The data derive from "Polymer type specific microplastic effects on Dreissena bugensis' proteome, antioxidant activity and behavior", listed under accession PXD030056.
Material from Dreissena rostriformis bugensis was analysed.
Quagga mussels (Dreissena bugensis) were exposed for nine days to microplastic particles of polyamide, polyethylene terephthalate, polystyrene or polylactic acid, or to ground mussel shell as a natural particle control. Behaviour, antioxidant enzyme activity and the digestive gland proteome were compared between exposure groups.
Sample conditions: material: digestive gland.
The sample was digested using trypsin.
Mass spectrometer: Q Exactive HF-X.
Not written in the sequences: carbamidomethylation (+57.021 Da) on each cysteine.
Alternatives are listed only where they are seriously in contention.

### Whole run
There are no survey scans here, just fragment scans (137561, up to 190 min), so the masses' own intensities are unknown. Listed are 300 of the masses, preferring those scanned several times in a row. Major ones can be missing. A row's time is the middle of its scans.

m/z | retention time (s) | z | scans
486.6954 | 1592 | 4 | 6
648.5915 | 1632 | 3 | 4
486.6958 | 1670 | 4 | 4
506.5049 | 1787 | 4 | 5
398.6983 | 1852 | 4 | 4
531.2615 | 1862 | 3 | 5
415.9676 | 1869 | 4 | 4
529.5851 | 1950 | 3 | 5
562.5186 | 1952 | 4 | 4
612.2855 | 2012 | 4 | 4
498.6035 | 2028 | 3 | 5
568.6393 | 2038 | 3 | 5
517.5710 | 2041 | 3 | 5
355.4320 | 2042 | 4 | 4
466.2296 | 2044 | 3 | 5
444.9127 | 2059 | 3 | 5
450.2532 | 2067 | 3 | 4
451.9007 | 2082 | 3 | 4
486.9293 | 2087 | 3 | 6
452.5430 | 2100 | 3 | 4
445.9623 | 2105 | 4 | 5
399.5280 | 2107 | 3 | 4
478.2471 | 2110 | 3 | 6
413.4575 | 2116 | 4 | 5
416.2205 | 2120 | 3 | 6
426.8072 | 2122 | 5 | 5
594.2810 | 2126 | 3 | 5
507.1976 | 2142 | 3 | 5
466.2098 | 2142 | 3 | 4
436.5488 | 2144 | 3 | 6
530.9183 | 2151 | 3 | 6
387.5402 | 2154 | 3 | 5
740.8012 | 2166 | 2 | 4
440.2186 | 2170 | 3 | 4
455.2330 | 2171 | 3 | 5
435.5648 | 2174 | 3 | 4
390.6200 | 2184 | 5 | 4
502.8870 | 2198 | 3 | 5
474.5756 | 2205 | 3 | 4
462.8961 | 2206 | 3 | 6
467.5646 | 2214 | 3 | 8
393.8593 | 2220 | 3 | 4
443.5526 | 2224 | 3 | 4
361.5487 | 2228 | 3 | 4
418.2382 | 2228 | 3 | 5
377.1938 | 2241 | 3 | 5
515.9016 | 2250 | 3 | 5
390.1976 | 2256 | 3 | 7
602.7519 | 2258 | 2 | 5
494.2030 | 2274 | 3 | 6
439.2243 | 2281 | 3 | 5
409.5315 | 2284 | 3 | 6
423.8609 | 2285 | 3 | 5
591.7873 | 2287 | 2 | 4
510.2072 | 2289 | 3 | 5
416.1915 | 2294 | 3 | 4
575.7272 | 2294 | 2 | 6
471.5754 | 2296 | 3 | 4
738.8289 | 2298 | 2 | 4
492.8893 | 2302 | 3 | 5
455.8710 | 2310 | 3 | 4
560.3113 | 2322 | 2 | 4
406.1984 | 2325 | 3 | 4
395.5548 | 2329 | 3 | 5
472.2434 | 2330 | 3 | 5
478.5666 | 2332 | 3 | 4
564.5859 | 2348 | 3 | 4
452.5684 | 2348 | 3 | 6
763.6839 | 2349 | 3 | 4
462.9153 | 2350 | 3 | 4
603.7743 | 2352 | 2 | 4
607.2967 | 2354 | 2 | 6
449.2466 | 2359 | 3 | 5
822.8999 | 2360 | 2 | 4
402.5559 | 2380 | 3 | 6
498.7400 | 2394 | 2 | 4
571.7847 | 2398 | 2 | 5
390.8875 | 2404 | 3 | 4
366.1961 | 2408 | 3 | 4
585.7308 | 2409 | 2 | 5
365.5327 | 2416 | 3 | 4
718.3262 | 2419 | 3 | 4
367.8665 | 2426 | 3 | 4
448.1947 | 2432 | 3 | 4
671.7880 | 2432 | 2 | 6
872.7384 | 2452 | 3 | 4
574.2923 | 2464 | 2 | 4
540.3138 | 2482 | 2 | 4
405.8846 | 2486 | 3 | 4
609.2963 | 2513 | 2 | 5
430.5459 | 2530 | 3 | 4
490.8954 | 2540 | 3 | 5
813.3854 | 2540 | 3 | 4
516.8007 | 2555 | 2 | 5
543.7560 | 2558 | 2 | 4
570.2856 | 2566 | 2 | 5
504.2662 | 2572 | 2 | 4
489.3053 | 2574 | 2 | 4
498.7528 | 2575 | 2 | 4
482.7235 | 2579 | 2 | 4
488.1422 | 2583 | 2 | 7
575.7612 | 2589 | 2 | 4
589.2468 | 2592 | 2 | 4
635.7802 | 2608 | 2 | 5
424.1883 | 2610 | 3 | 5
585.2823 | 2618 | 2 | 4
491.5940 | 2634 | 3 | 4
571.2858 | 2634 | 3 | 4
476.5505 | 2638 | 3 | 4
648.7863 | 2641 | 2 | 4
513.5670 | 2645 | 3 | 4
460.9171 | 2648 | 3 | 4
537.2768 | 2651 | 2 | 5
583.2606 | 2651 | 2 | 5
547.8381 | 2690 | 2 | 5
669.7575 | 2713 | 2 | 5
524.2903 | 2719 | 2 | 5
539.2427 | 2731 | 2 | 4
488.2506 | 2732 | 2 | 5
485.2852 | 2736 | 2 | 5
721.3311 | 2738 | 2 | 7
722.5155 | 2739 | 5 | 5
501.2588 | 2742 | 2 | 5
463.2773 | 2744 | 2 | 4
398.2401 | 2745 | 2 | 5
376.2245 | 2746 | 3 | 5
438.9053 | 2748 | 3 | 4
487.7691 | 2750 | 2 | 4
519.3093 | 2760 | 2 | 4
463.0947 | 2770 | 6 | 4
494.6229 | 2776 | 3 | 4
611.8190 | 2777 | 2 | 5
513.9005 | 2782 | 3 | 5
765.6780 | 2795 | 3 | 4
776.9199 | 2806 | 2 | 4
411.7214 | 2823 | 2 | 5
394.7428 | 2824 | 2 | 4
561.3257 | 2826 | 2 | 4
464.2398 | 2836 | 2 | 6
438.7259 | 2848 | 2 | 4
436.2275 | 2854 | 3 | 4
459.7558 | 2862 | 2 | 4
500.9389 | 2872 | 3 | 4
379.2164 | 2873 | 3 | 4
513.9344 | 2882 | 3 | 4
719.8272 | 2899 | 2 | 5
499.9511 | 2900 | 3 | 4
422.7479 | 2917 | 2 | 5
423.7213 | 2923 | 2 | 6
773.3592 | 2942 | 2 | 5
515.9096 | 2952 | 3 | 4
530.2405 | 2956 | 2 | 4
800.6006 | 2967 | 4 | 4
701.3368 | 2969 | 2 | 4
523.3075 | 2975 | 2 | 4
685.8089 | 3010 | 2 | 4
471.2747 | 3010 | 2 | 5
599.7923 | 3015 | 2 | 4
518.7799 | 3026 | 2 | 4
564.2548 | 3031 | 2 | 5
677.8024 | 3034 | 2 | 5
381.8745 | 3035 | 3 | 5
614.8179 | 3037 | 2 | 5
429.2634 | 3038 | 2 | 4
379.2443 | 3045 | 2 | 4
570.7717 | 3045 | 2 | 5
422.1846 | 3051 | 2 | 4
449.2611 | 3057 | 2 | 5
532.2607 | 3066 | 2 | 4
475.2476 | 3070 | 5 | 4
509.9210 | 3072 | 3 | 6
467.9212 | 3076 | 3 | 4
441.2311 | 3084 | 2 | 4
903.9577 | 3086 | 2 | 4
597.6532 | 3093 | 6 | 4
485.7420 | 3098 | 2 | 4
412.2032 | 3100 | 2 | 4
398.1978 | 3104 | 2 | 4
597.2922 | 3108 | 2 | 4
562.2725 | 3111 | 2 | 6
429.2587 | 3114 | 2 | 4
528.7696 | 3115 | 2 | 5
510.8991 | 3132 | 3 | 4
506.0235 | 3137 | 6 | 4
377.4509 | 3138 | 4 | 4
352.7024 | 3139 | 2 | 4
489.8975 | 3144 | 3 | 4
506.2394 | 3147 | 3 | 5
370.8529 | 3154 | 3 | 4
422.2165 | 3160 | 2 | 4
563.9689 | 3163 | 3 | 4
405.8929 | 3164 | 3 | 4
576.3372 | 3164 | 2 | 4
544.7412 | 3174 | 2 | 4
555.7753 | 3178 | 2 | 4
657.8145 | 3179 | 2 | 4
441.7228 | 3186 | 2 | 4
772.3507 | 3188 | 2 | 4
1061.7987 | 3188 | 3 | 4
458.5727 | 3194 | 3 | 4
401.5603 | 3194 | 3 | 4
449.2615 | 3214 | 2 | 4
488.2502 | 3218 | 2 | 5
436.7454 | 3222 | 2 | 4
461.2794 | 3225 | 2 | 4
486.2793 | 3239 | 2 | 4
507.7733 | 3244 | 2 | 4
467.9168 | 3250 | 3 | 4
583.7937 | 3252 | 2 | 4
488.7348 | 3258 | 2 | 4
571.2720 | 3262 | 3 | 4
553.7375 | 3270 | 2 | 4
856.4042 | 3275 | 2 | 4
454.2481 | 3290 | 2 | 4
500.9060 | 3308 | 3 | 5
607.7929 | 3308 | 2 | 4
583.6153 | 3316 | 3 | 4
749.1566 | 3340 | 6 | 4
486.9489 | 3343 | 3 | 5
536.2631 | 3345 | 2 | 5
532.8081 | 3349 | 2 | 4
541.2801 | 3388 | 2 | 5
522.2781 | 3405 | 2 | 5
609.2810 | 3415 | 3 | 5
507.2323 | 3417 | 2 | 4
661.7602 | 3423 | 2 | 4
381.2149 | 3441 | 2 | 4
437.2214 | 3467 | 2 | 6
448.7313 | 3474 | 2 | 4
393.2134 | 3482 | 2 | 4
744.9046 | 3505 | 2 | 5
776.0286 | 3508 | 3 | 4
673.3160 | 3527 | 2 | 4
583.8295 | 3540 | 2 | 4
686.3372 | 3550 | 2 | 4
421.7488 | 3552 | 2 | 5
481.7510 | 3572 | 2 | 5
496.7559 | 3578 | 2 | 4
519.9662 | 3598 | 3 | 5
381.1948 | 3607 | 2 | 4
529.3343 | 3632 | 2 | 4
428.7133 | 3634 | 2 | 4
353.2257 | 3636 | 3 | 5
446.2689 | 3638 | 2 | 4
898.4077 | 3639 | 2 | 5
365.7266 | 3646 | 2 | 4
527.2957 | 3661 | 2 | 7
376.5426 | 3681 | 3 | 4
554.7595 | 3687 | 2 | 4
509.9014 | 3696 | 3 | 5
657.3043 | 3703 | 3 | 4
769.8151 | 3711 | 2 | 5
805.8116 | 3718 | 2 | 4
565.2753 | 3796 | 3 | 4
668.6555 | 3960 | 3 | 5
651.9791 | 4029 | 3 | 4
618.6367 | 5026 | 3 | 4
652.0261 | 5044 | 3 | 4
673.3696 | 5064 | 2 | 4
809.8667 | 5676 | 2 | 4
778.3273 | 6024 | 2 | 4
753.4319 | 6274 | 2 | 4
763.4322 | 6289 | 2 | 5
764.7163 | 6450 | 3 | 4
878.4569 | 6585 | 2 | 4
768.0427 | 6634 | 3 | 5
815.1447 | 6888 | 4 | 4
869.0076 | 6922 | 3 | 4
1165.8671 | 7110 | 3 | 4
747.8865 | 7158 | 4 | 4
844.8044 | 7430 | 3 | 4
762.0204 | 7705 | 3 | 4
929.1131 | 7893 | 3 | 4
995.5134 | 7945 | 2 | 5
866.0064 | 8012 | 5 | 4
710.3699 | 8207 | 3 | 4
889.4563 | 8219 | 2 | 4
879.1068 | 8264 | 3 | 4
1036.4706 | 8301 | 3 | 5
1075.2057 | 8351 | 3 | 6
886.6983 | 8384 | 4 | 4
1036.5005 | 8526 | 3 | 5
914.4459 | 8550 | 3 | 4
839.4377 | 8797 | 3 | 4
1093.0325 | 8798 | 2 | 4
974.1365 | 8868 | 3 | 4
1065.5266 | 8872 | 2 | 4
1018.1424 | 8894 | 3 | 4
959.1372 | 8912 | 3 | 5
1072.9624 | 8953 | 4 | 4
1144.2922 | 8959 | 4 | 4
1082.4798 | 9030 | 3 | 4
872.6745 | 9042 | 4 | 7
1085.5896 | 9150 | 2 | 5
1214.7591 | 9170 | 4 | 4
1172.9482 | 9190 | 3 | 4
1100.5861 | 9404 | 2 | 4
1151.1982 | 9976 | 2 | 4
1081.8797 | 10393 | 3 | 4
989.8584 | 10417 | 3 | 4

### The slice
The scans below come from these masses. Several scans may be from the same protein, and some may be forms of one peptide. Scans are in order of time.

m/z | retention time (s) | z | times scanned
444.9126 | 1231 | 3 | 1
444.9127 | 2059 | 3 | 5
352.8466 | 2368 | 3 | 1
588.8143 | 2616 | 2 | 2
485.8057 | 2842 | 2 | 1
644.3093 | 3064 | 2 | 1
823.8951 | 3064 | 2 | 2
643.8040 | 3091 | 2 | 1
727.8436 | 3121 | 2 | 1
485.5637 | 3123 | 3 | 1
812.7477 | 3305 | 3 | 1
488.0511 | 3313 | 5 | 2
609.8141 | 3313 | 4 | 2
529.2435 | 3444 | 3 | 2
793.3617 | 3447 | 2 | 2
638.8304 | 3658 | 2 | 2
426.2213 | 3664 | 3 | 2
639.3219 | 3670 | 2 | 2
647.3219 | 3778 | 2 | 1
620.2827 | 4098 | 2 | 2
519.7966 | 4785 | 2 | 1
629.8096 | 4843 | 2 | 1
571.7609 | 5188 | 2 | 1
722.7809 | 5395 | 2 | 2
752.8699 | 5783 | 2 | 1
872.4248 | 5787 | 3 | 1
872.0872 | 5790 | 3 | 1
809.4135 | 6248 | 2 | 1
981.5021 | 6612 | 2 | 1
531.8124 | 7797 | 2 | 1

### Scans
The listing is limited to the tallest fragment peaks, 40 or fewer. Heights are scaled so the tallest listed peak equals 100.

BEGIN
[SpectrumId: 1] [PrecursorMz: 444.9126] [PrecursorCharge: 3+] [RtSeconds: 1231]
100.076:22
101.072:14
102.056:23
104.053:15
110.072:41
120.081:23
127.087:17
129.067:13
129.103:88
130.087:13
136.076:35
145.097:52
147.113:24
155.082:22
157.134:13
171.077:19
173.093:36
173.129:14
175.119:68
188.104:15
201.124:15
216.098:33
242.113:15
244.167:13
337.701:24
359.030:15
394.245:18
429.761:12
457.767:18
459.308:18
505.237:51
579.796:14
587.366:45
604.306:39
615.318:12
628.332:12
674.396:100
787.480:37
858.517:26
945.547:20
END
Peaks accounted for: 101.072 (internal-GA-CO), 129.067 (internal-GA), 145.097 (a2), 155.082 (b2-H2O), 173.093 (b2), 173.129 (internal-LS-CO), 175.119 (y1), 188.104 (internal-TN-CO), 201.124 (internal-LS), 216.098 (internal-TN), 337.701 (y7²⁺), 394.245 (y8²⁺), 429.761 (y9²⁺), 459.308 (y4), 587.366 (y6), 674.396 (y7), 787.480 (y8), 858.517 (y9), 945.547 (y10)
Sequence: ATNTSALSGAGVKR [0.99]
Source protein: Sorting nexin-2 (DPMN_100729, A0A9D4LGF3, Dreissena polymorpha)

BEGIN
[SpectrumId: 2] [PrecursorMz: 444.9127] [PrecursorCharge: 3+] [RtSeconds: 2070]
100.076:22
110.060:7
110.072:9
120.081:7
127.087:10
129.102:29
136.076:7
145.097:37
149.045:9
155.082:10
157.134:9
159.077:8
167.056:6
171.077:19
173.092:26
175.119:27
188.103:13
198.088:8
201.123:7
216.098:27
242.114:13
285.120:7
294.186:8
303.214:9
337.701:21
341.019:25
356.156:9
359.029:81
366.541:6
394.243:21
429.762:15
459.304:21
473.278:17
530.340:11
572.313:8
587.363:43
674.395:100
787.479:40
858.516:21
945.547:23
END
The same precursor as scan 1, but 14 min later. Shared peaks include that scan's y6, y7, y7²⁺, y8, y8²⁺, y9, y9²⁺ and y10.
Peaks accounted for: 145.097 (a2), 155.082 (b2-H2O), 159.077 (internal-SA), 173.092 (b2), 175.119 (y1), 188.103 (internal-TN-CO), 198.088 (internal-TN-H2O), 201.123 (internal-LS), 216.098 (internal-TN), 294.186 (y6²⁺), 303.214 (y2), 337.701 (y7²⁺), 394.243 (y8²⁺), 429.762 (y9²⁺), 459.304 (y4), 473.278 (y10²⁺), 530.340 (y5), 572.313 (y12-NH3²⁺), 587.363 (y6), 674.395 (y7), 787.479 (y8), 858.516 (y9), 945.547 (y10)
Sequence: ATNTSALSGAGVKR [0.99]
Source protein: Sorting nexin-2 (DPMN_100729, A0A9D4LGF3, Dreissena polymorpha)

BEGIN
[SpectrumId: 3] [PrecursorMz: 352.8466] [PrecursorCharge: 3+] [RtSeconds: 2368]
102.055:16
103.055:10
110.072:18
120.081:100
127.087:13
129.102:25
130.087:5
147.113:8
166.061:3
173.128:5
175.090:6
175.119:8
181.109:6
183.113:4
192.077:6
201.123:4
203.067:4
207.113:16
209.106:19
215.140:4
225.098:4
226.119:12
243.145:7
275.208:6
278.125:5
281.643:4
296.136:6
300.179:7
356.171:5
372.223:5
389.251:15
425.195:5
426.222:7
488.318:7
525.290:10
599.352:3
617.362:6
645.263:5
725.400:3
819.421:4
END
Peaks accounted for: 102.055 (immonium E), 110.072 (immonium H), 175.090 (a2), 175.119 (y1), 426.222 (y3), 525.290 (y4), 725.400 (y6)
Sequence: AMESLVNHR [0.60]
Source protein: Sorting nexin-2 (DPMN_100729, A0A9D4LGF3, Dreissena polymorpha), if the peptide is right

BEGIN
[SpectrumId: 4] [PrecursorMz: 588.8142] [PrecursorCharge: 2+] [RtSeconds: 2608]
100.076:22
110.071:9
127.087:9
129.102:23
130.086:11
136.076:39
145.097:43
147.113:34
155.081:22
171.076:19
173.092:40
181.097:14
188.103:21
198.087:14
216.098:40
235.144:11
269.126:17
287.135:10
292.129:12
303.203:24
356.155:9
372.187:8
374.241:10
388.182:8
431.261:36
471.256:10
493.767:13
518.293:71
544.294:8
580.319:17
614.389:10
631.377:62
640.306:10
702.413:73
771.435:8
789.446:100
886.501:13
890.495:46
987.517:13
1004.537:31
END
Relative to scan 1, the neutral mass is about 156.10 Da lighter. The peaks in common include that scan's b2. Moved by the same mass: scan 1's y4 to 303.203 (y3 here), y6 to 431.261 (y5 here), y7 to 518.293 (y6 here), y8 to 631.377 (y7 here), y9 to 702.413 (y8 here).
Peaks accounted for: 129.102 (y1-H2O), 130.086 (y1-NH3), 145.097 (a2), 147.113 (y1), 155.081 (b2-H2O), 173.092 (b2), 188.103 (internal-TN-CO), 198.087 (internal-TN-H2O), 216.098 (internal-TN), 269.126 (b3-H2O), 287.135 (b3), 303.203 (y3), 374.241 (y4), 388.182 (b4), 431.261 (y5), 493.767 (y11-H2O²⁺), 518.293 (y6), 544.294 (y12-H2O²⁺), 631.377 (y7), 702.413 (y8), 771.435 (y9-H2O), 789.446 (y9), 890.495 (y10), 987.517 (y11-NH3), 1004.537 (y11)
Sequence: ATNTSALSGAGVK [0.99]
Source protein: Sorting nexin-2 (DPMN_100729, A0A9D4LGF3, Dreissena polymorpha)

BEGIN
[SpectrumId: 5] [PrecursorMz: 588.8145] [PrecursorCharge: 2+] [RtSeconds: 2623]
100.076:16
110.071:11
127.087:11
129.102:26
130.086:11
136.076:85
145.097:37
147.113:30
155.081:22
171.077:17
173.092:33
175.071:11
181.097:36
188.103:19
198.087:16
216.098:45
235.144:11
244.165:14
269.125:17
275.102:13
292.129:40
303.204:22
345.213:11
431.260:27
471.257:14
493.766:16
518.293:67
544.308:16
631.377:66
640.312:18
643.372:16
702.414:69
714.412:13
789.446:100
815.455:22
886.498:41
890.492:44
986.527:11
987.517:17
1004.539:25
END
The same precursor as scan 4 and at about the same time. The peaks in common include that scan's y3, y5, y6, y7, y8, y9, y10 and y11.
Peaks accounted for: 129.102 (y1-H2O), 130.086 (y1-NH3), 145.097 (a2), 147.113 (y1), 155.081 (b2-H2O), 173.092 (b2), 188.103 (internal-TN-CO), 198.087 (internal-TN-H2O), 216.098 (internal-TN), 269.125 (b3-H2O), 303.204 (y3), 431.260 (y5), 493.766 (y11-H2O²⁺), 518.293 (y6), 631.377 (y7), 702.414 (y8), 789.446 (y9), 890.492 (y10), 986.527 (y11-H2O), 987.517 (y11-NH3), 1004.539 (y11)
Sequence: ATNTSALSGAGVK [0.99]
Source protein: Sorting nexin-2 (DPMN_100729, A0A9D4LGF3, Dreissena polymorpha)

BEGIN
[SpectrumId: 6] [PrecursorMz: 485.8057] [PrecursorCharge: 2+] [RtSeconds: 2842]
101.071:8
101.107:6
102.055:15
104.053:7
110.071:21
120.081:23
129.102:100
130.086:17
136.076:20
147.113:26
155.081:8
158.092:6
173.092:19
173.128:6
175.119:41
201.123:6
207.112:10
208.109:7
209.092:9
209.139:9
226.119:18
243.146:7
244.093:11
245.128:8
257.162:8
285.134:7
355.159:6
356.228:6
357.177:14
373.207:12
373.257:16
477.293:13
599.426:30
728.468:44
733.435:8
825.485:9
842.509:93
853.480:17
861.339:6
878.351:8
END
Peaks accounted for: 101.107 (a1), 102.055 (immonium E), 158.092 (y1-NH3), 175.119 (y1), 226.119 (b2-NH3), 243.146 (b2), 244.093 (internal-NE), 257.162 (y2-NH3), 355.159 (b3-NH3), 356.228 (y3-NH3), 357.177 (internal-NEL), 373.257 (y3), 477.293 (p-NH3²⁺), 599.426 (y5), 728.468 (y6), 825.485 (y7-NH3), 842.509 (y7)
Sequence: KNELIVVR [0.99]
Source protein: Sorting nexin-2 (DPMN_100729, A0A9D4LGF3, Dreissena polymorpha)

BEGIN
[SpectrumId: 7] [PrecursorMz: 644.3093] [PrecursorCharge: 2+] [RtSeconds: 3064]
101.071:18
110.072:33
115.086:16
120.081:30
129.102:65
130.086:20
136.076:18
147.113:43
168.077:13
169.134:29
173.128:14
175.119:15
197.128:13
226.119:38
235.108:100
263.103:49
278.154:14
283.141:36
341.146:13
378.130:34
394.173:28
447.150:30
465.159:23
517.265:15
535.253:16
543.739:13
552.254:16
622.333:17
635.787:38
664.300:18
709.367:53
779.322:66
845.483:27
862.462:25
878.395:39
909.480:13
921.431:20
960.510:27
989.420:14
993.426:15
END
Peaks accounted for: 120.081 (immonium F), 129.102 (y1-H2O), 130.086 (y1-NH3), 147.113 (y1), 235.108 (a2), 263.103 (b2), 378.130 (b3), 447.150 (b4-H2O), 465.159 (b4), 622.333 (y5), 709.367 (y6), 845.483 (y8-CH4SO), 909.480 (y8), 960.510 (y9-CH4SO)
Sequence: DFDSISATM(ox)RK as its M+1 isotope [0.99]
Source protein: Sorting nexin-2 (DPMN_100729, A0A9D4LGF3, Dreissena polymorpha)

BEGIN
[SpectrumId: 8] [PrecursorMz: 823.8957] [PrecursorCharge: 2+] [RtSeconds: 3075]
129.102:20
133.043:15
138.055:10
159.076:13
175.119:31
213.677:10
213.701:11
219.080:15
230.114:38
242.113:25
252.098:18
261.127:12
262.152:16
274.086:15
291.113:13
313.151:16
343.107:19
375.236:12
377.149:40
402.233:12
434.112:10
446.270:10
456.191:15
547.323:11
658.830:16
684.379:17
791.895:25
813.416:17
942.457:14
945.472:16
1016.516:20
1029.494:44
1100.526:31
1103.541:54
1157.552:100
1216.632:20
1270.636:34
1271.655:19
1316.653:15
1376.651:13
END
Peaks accounted for: 159.076 (b2), 175.119 (y1), 219.080 (internal-AM(ox)), 230.114 (b3), 261.127 (internal-M(ox)L), 262.152 (y2), 313.151 (b4-CH4SO), 375.236 (y3), 377.149 (b4), 446.270 (y4), 547.323 (y5), 684.379 (y6), 791.895 (p-CH4SO²⁺), 813.416 (y7), 942.457 (y8), 1029.494 (y9), 1100.526 (y10), 1157.552 (y11), 1270.636 (y12)
Sequence: SAAM(ox)LGASEEHTALSR [0.99]
Source protein: Sorting nexin-2 (DPMN_100729, A0A9D4LGF3, Dreissena polymorpha)

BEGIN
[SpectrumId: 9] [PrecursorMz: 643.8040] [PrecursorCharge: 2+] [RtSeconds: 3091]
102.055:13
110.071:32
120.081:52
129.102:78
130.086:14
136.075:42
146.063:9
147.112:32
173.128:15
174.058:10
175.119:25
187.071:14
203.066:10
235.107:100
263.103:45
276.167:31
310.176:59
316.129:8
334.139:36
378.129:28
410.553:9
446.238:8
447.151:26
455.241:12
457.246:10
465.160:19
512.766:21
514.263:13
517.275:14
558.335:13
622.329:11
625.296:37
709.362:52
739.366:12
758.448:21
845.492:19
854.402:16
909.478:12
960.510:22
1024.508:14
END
Peaks accounted for: 120.081 (immonium F), 129.102 (y1-H2O), 130.086 (y1-NH3), 147.112 (y1), 203.066 (internal-DS), 235.107 (a2), 263.103 (b2), 378.129 (b3), 446.238 (y8-H2O²⁺), 447.151 (b4-H2O), 455.241 (y8²⁺), 465.160 (b4), 558.335 (y5-CH4SO), 622.329 (y5), 709.362 (y6), 758.448 (y7-CH4SO), 909.478 (y8), 960.510 (y9-CH4SO), 1024.508 (y9)
Sequence: DFDSISATM(ox)RK [0.99]
Source protein: Sorting nexin-2 (DPMN_100729, A0A9D4LGF3, Dreissena polymorpha)

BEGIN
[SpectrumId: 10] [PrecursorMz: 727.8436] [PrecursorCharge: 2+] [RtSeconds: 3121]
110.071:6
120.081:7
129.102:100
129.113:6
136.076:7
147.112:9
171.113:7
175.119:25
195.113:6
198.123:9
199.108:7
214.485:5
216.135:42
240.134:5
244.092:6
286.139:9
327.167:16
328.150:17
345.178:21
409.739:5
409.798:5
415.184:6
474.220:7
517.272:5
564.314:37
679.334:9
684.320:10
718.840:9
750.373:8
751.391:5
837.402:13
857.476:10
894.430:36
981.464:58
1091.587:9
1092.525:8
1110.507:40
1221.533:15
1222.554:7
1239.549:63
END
Peaks accounted for: 120.081 (immonium F), 129.113 (immonium R), 175.119 (y1), 198.123 (b2-H2O), 199.108 (b2-NH3), 216.135 (b2), 327.167 (b3-H2O), 328.150 (b3-NH3), 345.178 (b3), 474.220 (b4), 564.314 (y4), 684.320 (y12²⁺), 718.840 (p-H2O²⁺), 750.373 (y6), 894.430 (y8), 981.464 (y9), 1110.507 (y10), 1221.533 (y11-H2O), 1239.549 (y11)
Sequence: SKEESGSADFLER [0.99]
Source protein: Sorting nexin-2 (DPMN_100729, A0A9D4LGF3, Dreissena polymorpha)

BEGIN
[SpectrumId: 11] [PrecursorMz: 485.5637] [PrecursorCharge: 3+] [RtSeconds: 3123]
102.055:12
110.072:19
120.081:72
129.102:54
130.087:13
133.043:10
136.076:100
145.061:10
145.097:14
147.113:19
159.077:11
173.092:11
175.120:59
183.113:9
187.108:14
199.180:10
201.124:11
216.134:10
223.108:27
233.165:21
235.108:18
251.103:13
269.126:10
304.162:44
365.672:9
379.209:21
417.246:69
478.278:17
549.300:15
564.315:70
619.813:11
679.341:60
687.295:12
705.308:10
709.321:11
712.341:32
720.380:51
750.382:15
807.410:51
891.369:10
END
The same neutral mass as scan 10, at another charge and at about the same time. Shared peaks include that scan's b2, y1, y4 and y6.
Peaks accounted for: 102.055 (immonium E), 120.081 (immonium F), 145.061 (internal-SG), 159.077 (internal-SA), 173.092 (b3²⁺), 175.120 (y1), 216.134 (b2), 304.162 (y2), 417.246 (y3), 564.315 (y4), 679.341 (y5), 687.295 (b7-H2O), 705.308 (b7), 750.382 (y6), 891.369 (b9)
Sequence: SKEESGSADFLER [0.98]
Source protein: Sorting nexin-2 (DPMN_100729, A0A9D4LGF3, Dreissena polymorpha)

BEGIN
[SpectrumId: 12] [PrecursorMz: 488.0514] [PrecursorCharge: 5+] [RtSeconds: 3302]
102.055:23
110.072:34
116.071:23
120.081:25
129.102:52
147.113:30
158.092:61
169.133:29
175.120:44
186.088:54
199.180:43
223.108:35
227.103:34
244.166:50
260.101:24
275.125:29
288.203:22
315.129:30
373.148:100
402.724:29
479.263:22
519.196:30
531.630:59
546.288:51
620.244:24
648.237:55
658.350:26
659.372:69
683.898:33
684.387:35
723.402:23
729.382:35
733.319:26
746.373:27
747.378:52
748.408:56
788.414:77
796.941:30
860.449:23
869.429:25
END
Peaks accounted for: 102.055 (immonium E), 110.072 (immonium H), 129.102 (y1-H2O), 147.113 (y1), 227.103 (internal-EP), 244.166 (y2), 260.101 (b4²⁺), 275.125 (b2), 373.148 (b6²⁺), 519.196 (b4), 531.630 (y14³⁺), 620.244 (a5), 648.237 (b5), 658.350 (y5), 683.898 (y12²⁺), 748.408 (y13²⁺), 796.941 (y14²⁺)
Sequence: HHEDEPVPEIRPISAAEERPK [0.99]
Source protein: Sorting nexin-2 (DPMN_100729, A0A9D4LGF3, Dreissena polymorpha)

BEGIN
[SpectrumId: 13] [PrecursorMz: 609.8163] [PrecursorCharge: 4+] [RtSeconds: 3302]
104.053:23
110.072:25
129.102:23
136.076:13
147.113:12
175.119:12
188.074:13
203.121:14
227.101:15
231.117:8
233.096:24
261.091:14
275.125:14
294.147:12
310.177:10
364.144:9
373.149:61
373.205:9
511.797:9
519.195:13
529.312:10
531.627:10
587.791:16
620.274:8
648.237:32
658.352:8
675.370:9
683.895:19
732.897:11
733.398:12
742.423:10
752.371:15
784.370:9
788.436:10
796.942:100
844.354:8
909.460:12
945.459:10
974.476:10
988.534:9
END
Same neutral mass as scan 12, in a different charge state and at about the same time. Recurring here: that scan's b4, b5, b6²⁺, y1, y5, y12²⁺, y14²⁺ and y14³⁺.
Peaks accounted for: 110.072 (immonium H), 129.102 (y1-H2O), 147.113 (y1), 227.101 (internal-EP), 275.125 (b2), 364.144 (b6-H2O²⁺), 373.149 (b6²⁺), 519.195 (b4), 529.312 (y4), 531.627 (y14³⁺), 648.237 (b5), 658.352 (y5), 683.895 (y12²⁺), 788.436 (y14-NH3²⁺), 796.942 (y14²⁺), 844.354 (b7), 945.459 (b17-H2O²⁺)
Sequence: HHEDEPVPEIRPISAAEERPK [0.90]
Source protein: Sorting nexin-2 (DPMN_100729, A0A9D4LGF3, Dreissena polymorpha)

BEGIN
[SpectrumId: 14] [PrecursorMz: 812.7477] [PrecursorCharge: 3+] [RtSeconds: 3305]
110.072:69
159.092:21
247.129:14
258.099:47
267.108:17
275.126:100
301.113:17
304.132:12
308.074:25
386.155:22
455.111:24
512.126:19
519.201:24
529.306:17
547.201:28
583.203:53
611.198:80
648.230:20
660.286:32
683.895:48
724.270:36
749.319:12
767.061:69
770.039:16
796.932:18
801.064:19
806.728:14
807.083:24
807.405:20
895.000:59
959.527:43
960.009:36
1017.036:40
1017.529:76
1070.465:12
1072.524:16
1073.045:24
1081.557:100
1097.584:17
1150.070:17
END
The same neutral mass as scan 12, in a different charge state and at about the same time. Recurring here: scan 12's b2, b4, b5, y12²⁺ and y14²⁺.
Peaks accounted for: 110.072 (immonium H), 247.129 (a2), 267.108 (internal-HE), 275.126 (b2), 386.155 (b3-H2O), 519.201 (b4), 529.306 (y4), 648.230 (b5), 683.895 (y12²⁺), 767.061 (y20³⁺), 796.932 (y14²⁺), 806.728 (p-H2O³⁺), 807.083 (p-NH3³⁺), 895.000 (y16²⁺), 959.527 (y17²⁺), 1017.036 (y18²⁺), 1017.529 (y18²⁺ iso1), 1070.465 (b9), 1073.045 (y19-NH3²⁺), 1081.557 (y19²⁺), 1097.584 (y10), 1150.070 (y20²⁺)
Sequence: HHEDEPVPEIRPISAAEERPK [0.90]
Source protein: Sorting nexin-2 (DPMN_100729, A0A9D4LGF3, Dreissena polymorpha)

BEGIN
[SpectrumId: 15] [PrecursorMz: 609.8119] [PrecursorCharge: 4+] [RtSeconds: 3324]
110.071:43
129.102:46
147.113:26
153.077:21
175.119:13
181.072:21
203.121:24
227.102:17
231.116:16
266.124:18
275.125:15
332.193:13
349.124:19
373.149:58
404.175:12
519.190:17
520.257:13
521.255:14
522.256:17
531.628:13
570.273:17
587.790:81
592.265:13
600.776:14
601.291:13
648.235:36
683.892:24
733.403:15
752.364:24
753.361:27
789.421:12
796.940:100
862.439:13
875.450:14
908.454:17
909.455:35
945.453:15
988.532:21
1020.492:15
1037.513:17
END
Same neutral mass as scan 12, in a different charge state and at about the same time. Shared peaks include that scan's b2, b4, b5, b6²⁺, y1, y12²⁺, y14²⁺ and y14³⁺.
Peaks accounted for: 110.071 (immonium H), 129.102 (y1-H2O), 147.113 (y1), 275.125 (b2), 373.149 (b6²⁺), 519.190 (b4), 531.628 (y14³⁺), 592.265 (b10²⁺), 648.235 (b5), 683.892 (y12²⁺), 796.940 (y14²⁺), 945.453 (b17-H2O²⁺)
Sequence: HHEDEPVPEIRPISAAEERPK [0.90]
Source protein: Sorting nexin-2 (DPMN_100729, A0A9D4LGF3, Dreissena polymorpha)

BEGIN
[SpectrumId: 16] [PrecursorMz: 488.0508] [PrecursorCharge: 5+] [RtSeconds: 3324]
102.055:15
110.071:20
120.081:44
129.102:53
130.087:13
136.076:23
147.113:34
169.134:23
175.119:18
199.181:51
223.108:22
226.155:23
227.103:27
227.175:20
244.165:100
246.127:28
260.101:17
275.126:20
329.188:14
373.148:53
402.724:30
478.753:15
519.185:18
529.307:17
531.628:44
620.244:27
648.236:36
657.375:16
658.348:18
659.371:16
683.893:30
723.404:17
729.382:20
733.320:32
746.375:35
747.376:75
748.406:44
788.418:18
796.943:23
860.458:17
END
Same neutral mass as scan 15, at another charge and at about the same time. Shared peaks include that scan's b2, b4, b5, b6²⁺, y1, y12²⁺, y14²⁺ and y14³⁺.
Peaks accounted for: 102.055 (immonium E), 110.071 (immonium H), 129.102 (y1-H2O), 130.087 (y1-NH3), 147.113 (y1), 226.155 (y2-H2O), 227.103 (internal-EP), 244.165 (y2), 260.101 (b4²⁺), 275.126 (b2), 373.148 (b6²⁺), 519.185 (b4), 529.307 (y4), 531.628 (y14³⁺), 620.244 (a5), 648.236 (b5), 658.348 (y5), 683.893 (y12²⁺), 729.382 (y6), 748.406 (y13²⁺), 788.418 (y14-NH3²⁺), 796.943 (y14²⁺)
Sequence: HHEDEPVPEIRPISAAEERPK [0.99]
Source protein: Sorting nexin-2 (DPMN_100729, A0A9D4LGF3, Dreissena polymorpha)

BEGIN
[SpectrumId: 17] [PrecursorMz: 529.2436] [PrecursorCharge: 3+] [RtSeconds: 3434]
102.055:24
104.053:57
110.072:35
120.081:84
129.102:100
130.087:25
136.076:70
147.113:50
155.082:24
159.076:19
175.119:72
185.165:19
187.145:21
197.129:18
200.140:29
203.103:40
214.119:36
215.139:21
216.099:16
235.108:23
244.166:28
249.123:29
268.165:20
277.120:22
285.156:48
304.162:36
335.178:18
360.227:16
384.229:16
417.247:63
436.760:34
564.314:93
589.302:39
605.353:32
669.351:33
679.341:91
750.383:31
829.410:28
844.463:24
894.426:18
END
Against scan 10, the neutral mass is about 131.04 Da heavier. The peaks in common include scan 10's y1, y4, y6 and y8.
Peaks accounted for: 102.055 (immonium E), 104.053 (immonium M), 120.081 (immonium F), 175.119 (y1), 216.099 (internal-GSA), 304.162 (y2), 417.247 (y3), 564.314 (y4), 679.341 (y5), 750.383 (y6), 894.426 (y8)
Sequence: MSKEESGSADFLER [0.99]
Source protein: Sorting nexin-2 (DPMN_100729, A0A9D4LGF3, Dreissena polymorpha)

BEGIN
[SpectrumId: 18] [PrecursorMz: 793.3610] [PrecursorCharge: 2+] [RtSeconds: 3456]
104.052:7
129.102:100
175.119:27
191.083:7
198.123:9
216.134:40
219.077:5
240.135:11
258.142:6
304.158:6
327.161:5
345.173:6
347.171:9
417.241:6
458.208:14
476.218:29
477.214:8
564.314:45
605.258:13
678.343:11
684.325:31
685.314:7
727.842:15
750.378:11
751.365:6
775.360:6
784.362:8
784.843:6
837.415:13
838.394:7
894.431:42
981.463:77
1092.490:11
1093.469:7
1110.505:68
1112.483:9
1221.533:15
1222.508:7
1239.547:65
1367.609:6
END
The same neutral mass as scan 17, at another charge and at about the same time. Shared peaks include scan 17's y1, y2, y3, y4, y6 and y8.
Peaks accounted for: 104.052 (immonium M), 175.119 (y1), 191.083 (a2), 198.123 (internal-SK-H2O), 216.134 (internal-SK), 219.077 (b2), 304.158 (y2), 347.171 (b3), 417.241 (y3), 458.208 (b4-H2O), 476.218 (b4), 564.314 (y4), 605.258 (b5), 684.325 (y12²⁺), 727.842 (y13²⁺), 750.378 (y6), 784.362 (p-H2O²⁺), 784.843 (p-NH3²⁺), 837.415 (y7), 894.431 (y8), 981.463 (y9), 1092.490 (y10-H2O), 1093.469 (y10-NH3), 1110.505 (y10), 1221.533 (y11-H2O), 1239.547 (y11)
Sequence: MSKEESGSADFLER [0.99]
Source protein: Sorting nexin-2 (DPMN_100729, A0A9D4LGF3, Dreissena polymorpha)

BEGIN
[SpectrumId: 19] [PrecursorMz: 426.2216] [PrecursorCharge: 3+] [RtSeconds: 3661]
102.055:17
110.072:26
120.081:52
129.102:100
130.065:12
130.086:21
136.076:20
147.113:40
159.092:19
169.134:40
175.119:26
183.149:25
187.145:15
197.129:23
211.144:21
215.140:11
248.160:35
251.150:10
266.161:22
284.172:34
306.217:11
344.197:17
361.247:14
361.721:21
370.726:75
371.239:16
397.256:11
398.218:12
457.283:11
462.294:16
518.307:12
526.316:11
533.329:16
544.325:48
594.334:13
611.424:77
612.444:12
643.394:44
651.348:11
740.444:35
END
Peaks accounted for: 102.055 (immonium E), 129.102 (y1-H2O), 130.086 (y1-NH3), 147.113 (y1), 159.092 (immonium W), 248.160 (y2), 361.247 (y3), 462.294 (y4), 533.329 (y5)
Sequence: NWKDAEATLTK [0.99]
Source protein: Sorting nexin-2 (DPMN_100729, A0A9D4LGF3, Dreissena polymorpha)

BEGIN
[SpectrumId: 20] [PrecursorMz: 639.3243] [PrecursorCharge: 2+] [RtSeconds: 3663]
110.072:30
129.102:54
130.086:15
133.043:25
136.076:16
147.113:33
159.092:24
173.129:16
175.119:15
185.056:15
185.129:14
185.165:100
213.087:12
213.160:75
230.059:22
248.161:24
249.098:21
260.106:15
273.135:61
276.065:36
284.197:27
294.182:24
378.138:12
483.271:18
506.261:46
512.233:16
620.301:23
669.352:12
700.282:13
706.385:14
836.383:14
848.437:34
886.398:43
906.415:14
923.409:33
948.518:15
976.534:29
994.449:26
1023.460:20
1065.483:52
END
Peaks accounted for: 129.102 (y1-H2O), 130.086 (y1-NH3), 147.113 (y1), 159.092 (immonium W), 248.161 (y2), 848.437 (y8), 976.534 (y9)
Sequence: N(deam)WKDAEATLTK [0.60]; or NWKDAEATLTK as its M+1 isotope [0.05]
The 1 Da shift has two readings: isotope or deamidation.
Source protein: Sorting nexin-2 (DPMN_100729, A0A9D4LGF3, Dreissena polymorpha), if the peptide is right

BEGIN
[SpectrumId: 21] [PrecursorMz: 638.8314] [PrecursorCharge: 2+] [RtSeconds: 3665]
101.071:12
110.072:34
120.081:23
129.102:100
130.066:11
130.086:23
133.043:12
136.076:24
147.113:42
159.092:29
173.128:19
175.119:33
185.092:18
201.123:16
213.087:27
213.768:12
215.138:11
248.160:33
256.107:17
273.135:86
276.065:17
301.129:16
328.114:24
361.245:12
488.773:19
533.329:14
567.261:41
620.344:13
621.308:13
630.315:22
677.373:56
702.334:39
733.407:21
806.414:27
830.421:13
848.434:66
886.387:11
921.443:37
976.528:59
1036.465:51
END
The same neutral mass as scan 19, in a different charge state and at about the same time. Recurring here: scan 19's y1, y2, y3 and y5.
Peaks accounted for: 129.102 (y1-H2O), 130.086 (y1-NH3), 147.113 (y1), 159.092 (immonium W), 248.160 (y2), 273.135 (a2), 301.129 (b2), 361.245 (y3), 488.773 (y9²⁺), 533.329 (y5), 630.315 (p-NH3²⁺), 733.407 (y7), 830.421 (y8-H2O), 848.434 (y8), 976.528 (y9)
Sequence: NWKDAEATLTK [0.99]
Source protein: Sorting nexin-2 (DPMN_100729, A0A9D4LGF3, Dreissena polymorpha)

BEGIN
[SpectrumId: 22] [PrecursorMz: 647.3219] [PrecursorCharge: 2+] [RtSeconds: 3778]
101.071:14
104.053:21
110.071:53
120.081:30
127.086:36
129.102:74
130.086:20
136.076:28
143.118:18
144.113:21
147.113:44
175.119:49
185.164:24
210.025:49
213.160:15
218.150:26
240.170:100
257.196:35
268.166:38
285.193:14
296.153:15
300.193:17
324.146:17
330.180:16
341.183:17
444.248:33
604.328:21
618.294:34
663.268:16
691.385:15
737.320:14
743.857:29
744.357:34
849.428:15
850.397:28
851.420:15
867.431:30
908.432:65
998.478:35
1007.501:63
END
Peaks accounted for: 110.071 (immonium H), 120.081 (immonium F), 129.102 (y1-H2O), 130.086 (y1-NH3), 147.113 (y1), 218.150 (y2), 296.153 (a2), 324.146 (b2), 444.248 (y4), 737.320 (b5), 850.397 (b6)
Sequence: HWEHFLPEAK [0.99]
Source protein: Sorting nexin-2 (DPMN_100729, A0A9D4LGF3, Dreissena polymorpha)

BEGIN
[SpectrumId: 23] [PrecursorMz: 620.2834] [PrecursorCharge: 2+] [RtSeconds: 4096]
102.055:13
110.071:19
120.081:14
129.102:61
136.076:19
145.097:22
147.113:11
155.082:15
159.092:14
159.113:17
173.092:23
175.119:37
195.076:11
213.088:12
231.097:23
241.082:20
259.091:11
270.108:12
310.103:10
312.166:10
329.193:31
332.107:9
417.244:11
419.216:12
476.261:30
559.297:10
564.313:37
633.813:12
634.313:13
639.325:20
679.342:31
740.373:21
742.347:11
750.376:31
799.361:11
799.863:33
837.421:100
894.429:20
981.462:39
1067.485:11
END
Compared with scan 11, this peptide measures about 215.12 Da lighter. Shared peaks include scan 11's y1, y3, y4, y5 and y6.
Peaks accounted for: 102.055 (a1), 120.081 (immonium F), 175.119 (y1), 231.097 (a2), 241.082 (b2-H2O), 259.091 (b2), 417.244 (y3), 564.313 (y4), 679.342 (y5), 750.376 (y6), 894.429 (y8), 981.462 (y9)
Sequence: EESGSADFLER [0.90]
Source protein: Sorting nexin-2 (DPMN_100729, A0A9D4LGF3, Dreissena polymorpha)

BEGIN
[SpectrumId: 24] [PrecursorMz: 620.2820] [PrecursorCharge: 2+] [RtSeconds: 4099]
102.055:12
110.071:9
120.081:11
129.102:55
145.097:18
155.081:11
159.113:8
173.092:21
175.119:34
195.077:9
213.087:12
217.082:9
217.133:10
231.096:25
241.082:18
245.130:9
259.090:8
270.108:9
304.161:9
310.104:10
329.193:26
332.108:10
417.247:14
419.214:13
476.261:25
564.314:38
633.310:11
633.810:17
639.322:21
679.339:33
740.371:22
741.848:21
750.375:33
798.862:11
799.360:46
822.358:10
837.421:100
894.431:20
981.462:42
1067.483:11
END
Same precursor as scan 23 and at about the same time. Recurring here: scan 23's b2, y1, y3, y4, y5, y6, y8 and y9.
Peaks accounted for: 102.055 (a1), 120.081 (immonium F), 175.119 (y1), 217.082 (internal-ES), 231.096 (a2), 241.082 (b2-H2O), 259.090 (b2), 304.161 (y2), 417.247 (y3), 419.214 (y7²⁺), 564.314 (y4), 679.339 (y5), 750.375 (y6), 894.431 (y8), 981.462 (y9)
Sequence: EESGSADFLER [0.90]
Source protein: Sorting nexin-2 (DPMN_100729, A0A9D4LGF3, Dreissena polymorpha)

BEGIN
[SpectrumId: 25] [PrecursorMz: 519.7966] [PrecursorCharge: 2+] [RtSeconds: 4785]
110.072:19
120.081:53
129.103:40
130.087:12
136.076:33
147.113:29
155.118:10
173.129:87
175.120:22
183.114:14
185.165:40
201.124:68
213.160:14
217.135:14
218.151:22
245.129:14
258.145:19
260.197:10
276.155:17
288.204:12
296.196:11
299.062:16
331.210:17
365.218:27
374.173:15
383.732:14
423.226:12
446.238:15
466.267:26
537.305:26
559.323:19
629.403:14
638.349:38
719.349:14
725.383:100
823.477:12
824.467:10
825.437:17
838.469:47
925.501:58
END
Peaks accounted for: 120.081 (immonium F), 129.103 (y1-H2O), 130.087 (y1-NH3), 147.113 (y1), 173.129 (a2), 183.114 (b2-H2O), 201.124 (b2), 218.151 (y2), 296.196 (b3-H2O), 365.218 (y3), 466.267 (y4), 537.305 (y5), 638.349 (y6), 725.383 (y7), 838.469 (y8), 925.501 (y9)
Sequence: LSLSTATFAK [0.99]
Source protein: Sorting nexin-2 (DPMN_100729, A0A9D4LGF3, Dreissena polymorpha)

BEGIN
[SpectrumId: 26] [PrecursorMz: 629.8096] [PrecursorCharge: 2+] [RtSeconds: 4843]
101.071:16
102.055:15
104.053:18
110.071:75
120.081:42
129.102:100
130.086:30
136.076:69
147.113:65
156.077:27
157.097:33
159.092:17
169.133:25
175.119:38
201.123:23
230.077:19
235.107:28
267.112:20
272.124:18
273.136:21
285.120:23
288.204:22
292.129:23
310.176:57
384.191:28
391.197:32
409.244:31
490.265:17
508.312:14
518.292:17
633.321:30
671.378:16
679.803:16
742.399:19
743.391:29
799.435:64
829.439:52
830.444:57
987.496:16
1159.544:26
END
Peaks accounted for: 104.053 (immonium M), 129.102 (a2), 130.086 (y1-NH3), 136.076 (immonium Y), 147.113 (y1), 157.097 (b2), 230.077 (internal-GDG), 235.107 (internal-AY), 272.124 (b3), 292.129 (internal-GAY), 310.176 (y2), 391.197 (internal-GAYV), 409.244 (y3), 508.312 (y4), 671.378 (y5), 799.435 (y7), 987.496 (y9), 1159.544 (y11)
Sequence: VGDGMGAYVVYK [0.99]
Source protein: Sorting nexin-2 (DPMN_100729, A0A9D4LGF3, Dreissena polymorpha)

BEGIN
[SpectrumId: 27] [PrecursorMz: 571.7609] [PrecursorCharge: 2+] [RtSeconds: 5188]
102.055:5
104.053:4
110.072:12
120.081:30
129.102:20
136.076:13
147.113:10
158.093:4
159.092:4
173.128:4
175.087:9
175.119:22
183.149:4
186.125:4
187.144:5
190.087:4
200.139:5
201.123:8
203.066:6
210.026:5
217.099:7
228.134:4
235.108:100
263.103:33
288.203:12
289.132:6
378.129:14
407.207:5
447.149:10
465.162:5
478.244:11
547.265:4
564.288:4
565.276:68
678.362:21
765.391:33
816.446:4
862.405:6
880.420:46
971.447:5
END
Compared with scan 9, the neutral mass is about 144.09 Da lighter. Shared peaks include that scan's b2, b3 and b4. Shifted by that mass: that scan's y5 to 478.244 (y4 here), y6 to 565.276 (y5 here), y8 to 765.391 (y7 here), y9 to 880.420 (y8 here).
Peaks accounted for: 104.053 (immonium M), 120.081 (immonium F), 158.093 (y1-NH3), 173.128 (internal-SI-CO), 175.119 (y1), 201.123 (internal-SI), 203.066 (internal-DS), 235.108 (a2), 263.103 (b2), 289.132 (y2-NH3), 378.129 (b3), 407.207 (y3), 447.149 (b4-H2O), 465.162 (b4), 478.244 (y4), 547.265 (y5-H2O), 565.276 (y5), 678.362 (y6), 765.391 (y7), 862.405 (y8-H2O), 880.420 (y8)
Sequence: DFDSISATMR [0.99]
Source protein: Sorting nexin-2 (DPMN_100729, A0A9D4LGF3, Dreissena polymorpha)

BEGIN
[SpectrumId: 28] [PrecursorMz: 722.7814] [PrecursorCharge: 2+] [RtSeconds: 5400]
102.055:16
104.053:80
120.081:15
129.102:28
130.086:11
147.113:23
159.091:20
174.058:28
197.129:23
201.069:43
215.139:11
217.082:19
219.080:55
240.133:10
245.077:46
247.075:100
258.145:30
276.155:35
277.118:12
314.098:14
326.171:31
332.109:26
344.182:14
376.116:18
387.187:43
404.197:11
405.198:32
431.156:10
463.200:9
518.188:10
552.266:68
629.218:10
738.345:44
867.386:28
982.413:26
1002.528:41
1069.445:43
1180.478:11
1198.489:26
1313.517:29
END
Peaks accounted for: 102.055 (immonium E), 104.053 (immonium M), 120.081 (immonium F), 129.102 (y1-H2O), 130.086 (y1-NH3), 147.113 (y1), 159.091 (immonium W), 217.082 (internal-ES), 219.080 (a2), 245.077 (internal-DE), 247.075 (b2), 258.145 (y2-H2O), 276.155 (y2), 277.118 (internal-FE), 314.098 (internal-DES-H2O), 332.109 (internal-DES), 376.116 (b3), 387.187 (y3-H2O), 405.198 (y3), 431.156 (internal-DEW), 463.200 (internal-EWF), 518.188 (internal-SDEW), 552.266 (y4), 738.345 (y5), 867.386 (y6), 982.413 (y7), 1069.445 (y8), 1180.478 (y9-H2O), 1198.489 (y9), 1313.517 (y10)
Sequence: MDESDEWFEEK [0.99]
Source protein: Sorting nexin-2 (DPMN_100729, A0A9D4LGF3, Dreissena polymorpha)

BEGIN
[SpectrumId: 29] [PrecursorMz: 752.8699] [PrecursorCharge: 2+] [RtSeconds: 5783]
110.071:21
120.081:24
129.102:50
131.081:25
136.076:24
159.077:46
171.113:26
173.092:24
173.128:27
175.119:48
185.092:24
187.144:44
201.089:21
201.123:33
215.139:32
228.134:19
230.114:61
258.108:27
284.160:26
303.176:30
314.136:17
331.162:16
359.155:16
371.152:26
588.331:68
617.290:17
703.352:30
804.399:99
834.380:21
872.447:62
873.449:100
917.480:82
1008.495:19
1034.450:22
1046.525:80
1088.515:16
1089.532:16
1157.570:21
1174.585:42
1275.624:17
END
Peaks accounted for: 131.081 (a2), 159.077 (b2), 173.092 (internal-AT), 175.119 (y1), 187.144 (internal-IT-CO), 215.139 (internal-IT), 228.134 (internal-VQ), 230.114 (b3), 258.108 (internal-QE), 303.176 (y2), 331.162 (b4), 359.155 (internal-TQE), 588.331 (y4), 703.352 (y5), 804.399 (y6), 917.480 (y7), 1046.525 (y8), 1157.570 (y9-NH3), 1174.585 (y9), 1275.624 (y10)
Sequence: SAATQEITDWVQR [0.99]
Source protein: Sorting nexin-2 (DPMN_100729, A0A9D4LGF3, Dreissena polymorpha)

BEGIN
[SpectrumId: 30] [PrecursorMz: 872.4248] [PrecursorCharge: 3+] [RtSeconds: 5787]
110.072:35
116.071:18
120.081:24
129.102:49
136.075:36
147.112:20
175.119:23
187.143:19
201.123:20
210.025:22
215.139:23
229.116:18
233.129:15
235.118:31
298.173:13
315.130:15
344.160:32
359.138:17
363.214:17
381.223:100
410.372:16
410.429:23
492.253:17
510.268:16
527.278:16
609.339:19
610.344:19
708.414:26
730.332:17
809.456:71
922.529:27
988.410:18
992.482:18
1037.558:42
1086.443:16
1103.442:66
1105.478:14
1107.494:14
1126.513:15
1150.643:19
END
Peaks accounted for: 110.072 (immonium H), 129.102 (y1-H2O), 136.075 (immonium Y), 147.112 (y1), 187.143 (internal-TI-CO), 201.123 (internal-TV), 215.139 (internal-TI), 229.116 (internal-ID), 235.118 (internal-PH), 363.214 (y3-H2O), 381.223 (y3), 492.253 (y4-H2O), 510.268 (y4), 609.339 (y5), 610.344 (y5 iso1), 708.414 (y6), 730.332 (b7), 809.456 (y7), 922.529 (y8), 988.410 (b9), 1037.558 (y9), 1103.442 (b10), 1150.643 (y10)
Sequence: GSNDDKIEEDPYTIDITVVEPHK as its M+1 isotope [0.99]
Source protein: Sorting nexin-2 (DPMN_100729, A0A9D4LGF3, Dreissena polymorpha)

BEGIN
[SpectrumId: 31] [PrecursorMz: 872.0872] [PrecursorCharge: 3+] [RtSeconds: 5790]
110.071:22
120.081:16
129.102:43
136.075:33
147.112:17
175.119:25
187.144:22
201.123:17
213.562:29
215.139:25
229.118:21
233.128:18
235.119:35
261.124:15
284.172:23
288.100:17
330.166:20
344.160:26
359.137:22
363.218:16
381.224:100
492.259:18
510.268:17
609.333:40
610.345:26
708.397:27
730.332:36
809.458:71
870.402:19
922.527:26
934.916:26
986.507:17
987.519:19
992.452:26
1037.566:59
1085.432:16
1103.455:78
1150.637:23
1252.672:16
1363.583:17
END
Peaks accounted for: 110.071 (immonium H), 129.102 (y1-H2O), 136.075 (immonium Y), 147.112 (y1), 187.144 (internal-TI-CO), 201.123 (internal-TV), 215.139 (internal-TI), 229.118 (internal-ID), 233.128 (internal-PY-CO), 235.119 (internal-PH), 261.124 (internal-PY), 284.172 (y2), 330.166 (internal-TID), 381.224 (y3), 492.259 (y4-H2O), 510.268 (y4), 609.333 (y5), 708.397 (y6), 730.332 (b7), 809.458 (y7), 922.527 (y8), 1037.566 (y9), 1085.432 (b10-H2O), 1103.455 (b10), 1150.637 (y10), 1363.583 (b12)
Sequence: GSNDDKIEEDPYTIDITVVEPHK [0.99]
Source protein: Sorting nexin-2 (DPMN_100729, A0A9D4LGF3, Dreissena polymorpha)

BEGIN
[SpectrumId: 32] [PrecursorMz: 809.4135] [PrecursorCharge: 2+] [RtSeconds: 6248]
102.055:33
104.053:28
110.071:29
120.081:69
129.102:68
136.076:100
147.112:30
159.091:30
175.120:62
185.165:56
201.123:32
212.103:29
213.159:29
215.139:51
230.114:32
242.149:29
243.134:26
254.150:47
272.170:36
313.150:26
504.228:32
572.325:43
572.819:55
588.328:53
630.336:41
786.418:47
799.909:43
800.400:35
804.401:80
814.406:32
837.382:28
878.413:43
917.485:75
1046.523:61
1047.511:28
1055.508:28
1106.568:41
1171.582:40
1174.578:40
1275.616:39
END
Compared with scan 29, the neutral mass is about 113.09 Da heavier. The peaks in common include that scan's y1, y4, y6, y7, y8, y9 and y10.
Peaks accounted for: 102.055 (immonium E), 159.091 (immonium W), 175.120 (y1), 201.123 (b2), 212.103 (internal-SAA-H2O), 230.114 (internal-SAA), 254.150 (b3-H2O), 588.328 (y4), 800.400 (p-H2O²⁺), 804.401 (y6), 917.485 (y7), 1046.523 (y8), 1174.578 (y9), 1275.616 (y10)
Sequence: ISAATQEITDWVQR [0.99]
Source protein: Sorting nexin-2 (DPMN_100729, A0A9D4LGF3, Dreissena polymorpha)

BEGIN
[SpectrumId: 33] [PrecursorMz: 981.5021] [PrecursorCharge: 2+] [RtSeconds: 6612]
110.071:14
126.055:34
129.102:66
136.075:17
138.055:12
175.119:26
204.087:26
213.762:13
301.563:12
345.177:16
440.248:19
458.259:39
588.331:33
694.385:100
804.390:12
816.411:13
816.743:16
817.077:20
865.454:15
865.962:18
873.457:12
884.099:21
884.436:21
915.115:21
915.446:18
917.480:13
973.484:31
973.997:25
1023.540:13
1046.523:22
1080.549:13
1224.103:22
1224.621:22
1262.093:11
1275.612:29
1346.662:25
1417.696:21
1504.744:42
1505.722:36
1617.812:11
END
Relative to scan 32, the neutral mass is about 344.18 Da heavier. Recurring here: scan 32's y1, y4, y6, y7, y8 and y10.
Peaks accounted for: 175.119 (y1), 345.177 (b3), 440.248 (b4-H2O), 458.259 (b4), 588.331 (y4), 804.390 (y6), 873.457 (y15²⁺), 917.480 (y7), 1046.523 (y8), 1275.612 (y10), 1346.662 (y11), 1417.696 (y12), 1504.744 (y13), 1617.812 (y14)
Sequence: TDKISAATQEITDWVQR [0.99]
Source protein: Sorting nexin-2 (DPMN_100729, A0A9D4LGF3, Dreissena polymorpha)

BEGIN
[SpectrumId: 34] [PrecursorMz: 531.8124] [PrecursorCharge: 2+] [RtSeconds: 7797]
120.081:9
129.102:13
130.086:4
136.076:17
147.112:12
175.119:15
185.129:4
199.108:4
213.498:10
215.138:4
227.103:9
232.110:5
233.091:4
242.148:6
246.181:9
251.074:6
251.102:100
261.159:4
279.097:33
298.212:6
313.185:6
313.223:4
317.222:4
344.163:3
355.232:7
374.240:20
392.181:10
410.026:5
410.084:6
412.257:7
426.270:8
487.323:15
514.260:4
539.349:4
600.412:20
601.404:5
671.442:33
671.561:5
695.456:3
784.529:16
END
Peaks accounted for: 129.102 (y1-H2O), 130.086 (y1-NH3), 136.076 (immonium Y), 147.112 (y1), 185.129 (internal-LA), 242.148 (internal-LGA), 246.181 (y2), 251.102 (a2), 279.097 (b2), 298.212 (internal-LAL), 317.222 (y3), 355.232 (internal-ALLG), 374.240 (y4), 392.181 (b3), 487.323 (y5), 600.412 (y6), 671.442 (y7), 784.529 (y8)
Sequence: DYLALLGAVK [0.99]
Source protein: Sorting nexin-2 (DPMN_100729, A0A9D4LGF3, Dreissena polymorpha)

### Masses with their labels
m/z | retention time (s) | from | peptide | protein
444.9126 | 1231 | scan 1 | ATNTSALSGAGVKR | Sorting nexin-2 (A0A9D4LGF3)
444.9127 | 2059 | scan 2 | ATNTSALSGAGVKR | Sorting nexin-2 (A0A9D4LGF3)
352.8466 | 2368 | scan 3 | AMESLVNHR (uncertain) | Sorting nexin-2 (A0A9D4LGF3), if the peptide is right
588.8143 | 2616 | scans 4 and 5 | ATNTSALSGAGVK | Sorting nexin-2 (A0A9D4LGF3)
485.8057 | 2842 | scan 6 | KNELIVVR | Sorting nexin-2 (A0A9D4LGF3)
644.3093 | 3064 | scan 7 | DFDSISATM(ox)RK as its M+1 isotope | Sorting nexin-2 (A0A9D4LGF3)
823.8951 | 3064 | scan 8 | SAAM(ox)LGASEEHTALSR | Sorting nexin-2 (A0A9D4LGF3)
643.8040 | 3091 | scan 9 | DFDSISATM(ox)RK | Sorting nexin-2 (A0A9D4LGF3)
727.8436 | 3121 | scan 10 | SKEESGSADFLER | Sorting nexin-2 (A0A9D4LGF3)
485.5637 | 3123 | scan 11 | SKEESGSADFLER | Sorting nexin-2 (A0A9D4LGF3)
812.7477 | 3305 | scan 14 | HHEDEPVPEIRPISAAEERPK | Sorting nexin-2 (A0A9D4LGF3)
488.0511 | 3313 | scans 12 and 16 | HHEDEPVPEIRPISAAEERPK | Sorting nexin-2 (A0A9D4LGF3)
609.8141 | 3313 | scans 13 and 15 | HHEDEPVPEIRPISAAEERPK | Sorting nexin-2 (A0A9D4LGF3)
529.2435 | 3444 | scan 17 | MSKEESGSADFLER | Sorting nexin-2 (A0A9D4LGF3)
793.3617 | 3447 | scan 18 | MSKEESGSADFLER | Sorting nexin-2 (A0A9D4LGF3)
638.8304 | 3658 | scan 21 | NWKDAEATLTK | Sorting nexin-2 (A0A9D4LGF3)
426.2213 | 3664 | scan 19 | NWKDAEATLTK | Sorting nexin-2 (A0A9D4LGF3)
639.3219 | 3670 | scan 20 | N(deam)WKDAEATLTK (uncertain) | Sorting nexin-2 (A0A9D4LGF3), if the peptide is right
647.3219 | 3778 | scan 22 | HWEHFLPEAK | Sorting nexin-2 (A0A9D4LGF3)
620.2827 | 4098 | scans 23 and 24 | EESGSADFLER | Sorting nexin-2 (A0A9D4LGF3)
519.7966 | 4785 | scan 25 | LSLSTATFAK | Sorting nexin-2 (A0A9D4LGF3)
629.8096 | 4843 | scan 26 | VGDGMGAYVVYK | Sorting nexin-2 (A0A9D4LGF3)
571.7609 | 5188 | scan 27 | DFDSISATMR | Sorting nexin-2 (A0A9D4LGF3)
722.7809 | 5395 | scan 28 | MDESDEWFEEK | Sorting nexin-2 (A0A9D4LGF3)
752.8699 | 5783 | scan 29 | SAATQEITDWVQR | Sorting nexin-2 (A0A9D4LGF3)
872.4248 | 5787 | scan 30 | GSNDDKIEEDPYTIDITVVEPHK as its M+1 isotope | Sorting nexin-2 (A0A9D4LGF3)
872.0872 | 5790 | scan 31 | GSNDDKIEEDPYTIDITVVEPHK | Sorting nexin-2 (A0A9D4LGF3)
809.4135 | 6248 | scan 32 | ISAATQEITDWVQR | Sorting nexin-2 (A0A9D4LGF3)
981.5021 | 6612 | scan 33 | TDKISAATQEITDWVQR | Sorting nexin-2 (A0A9D4LGF3)
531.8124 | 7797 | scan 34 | DYLALLGAVK | Sorting nexin-2 (A0A9D4LGF3)

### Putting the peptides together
- Scans 1, 2, 4, 5, 6, 7, 8, 9, 10, 11, 12, 13, 14, 15, 16, 17, 18, 19, 21, 22, 23, 24, 25, 26, 27, 28, 29, 30, 31, 32, 33 and 34: 20 peptides of Sorting nexin-2 (DPMN_100729, A0A9D4LGF3, Dreissena polymorpha). These scans cover residues 83-103, 128-162, 174-181, 220-233, 270-283, 299-309, 337-362, 395-404, 416-426, 440-456, 463-473 and 507-516 of its 519 residues. Scans 3 and 20 may belong here too.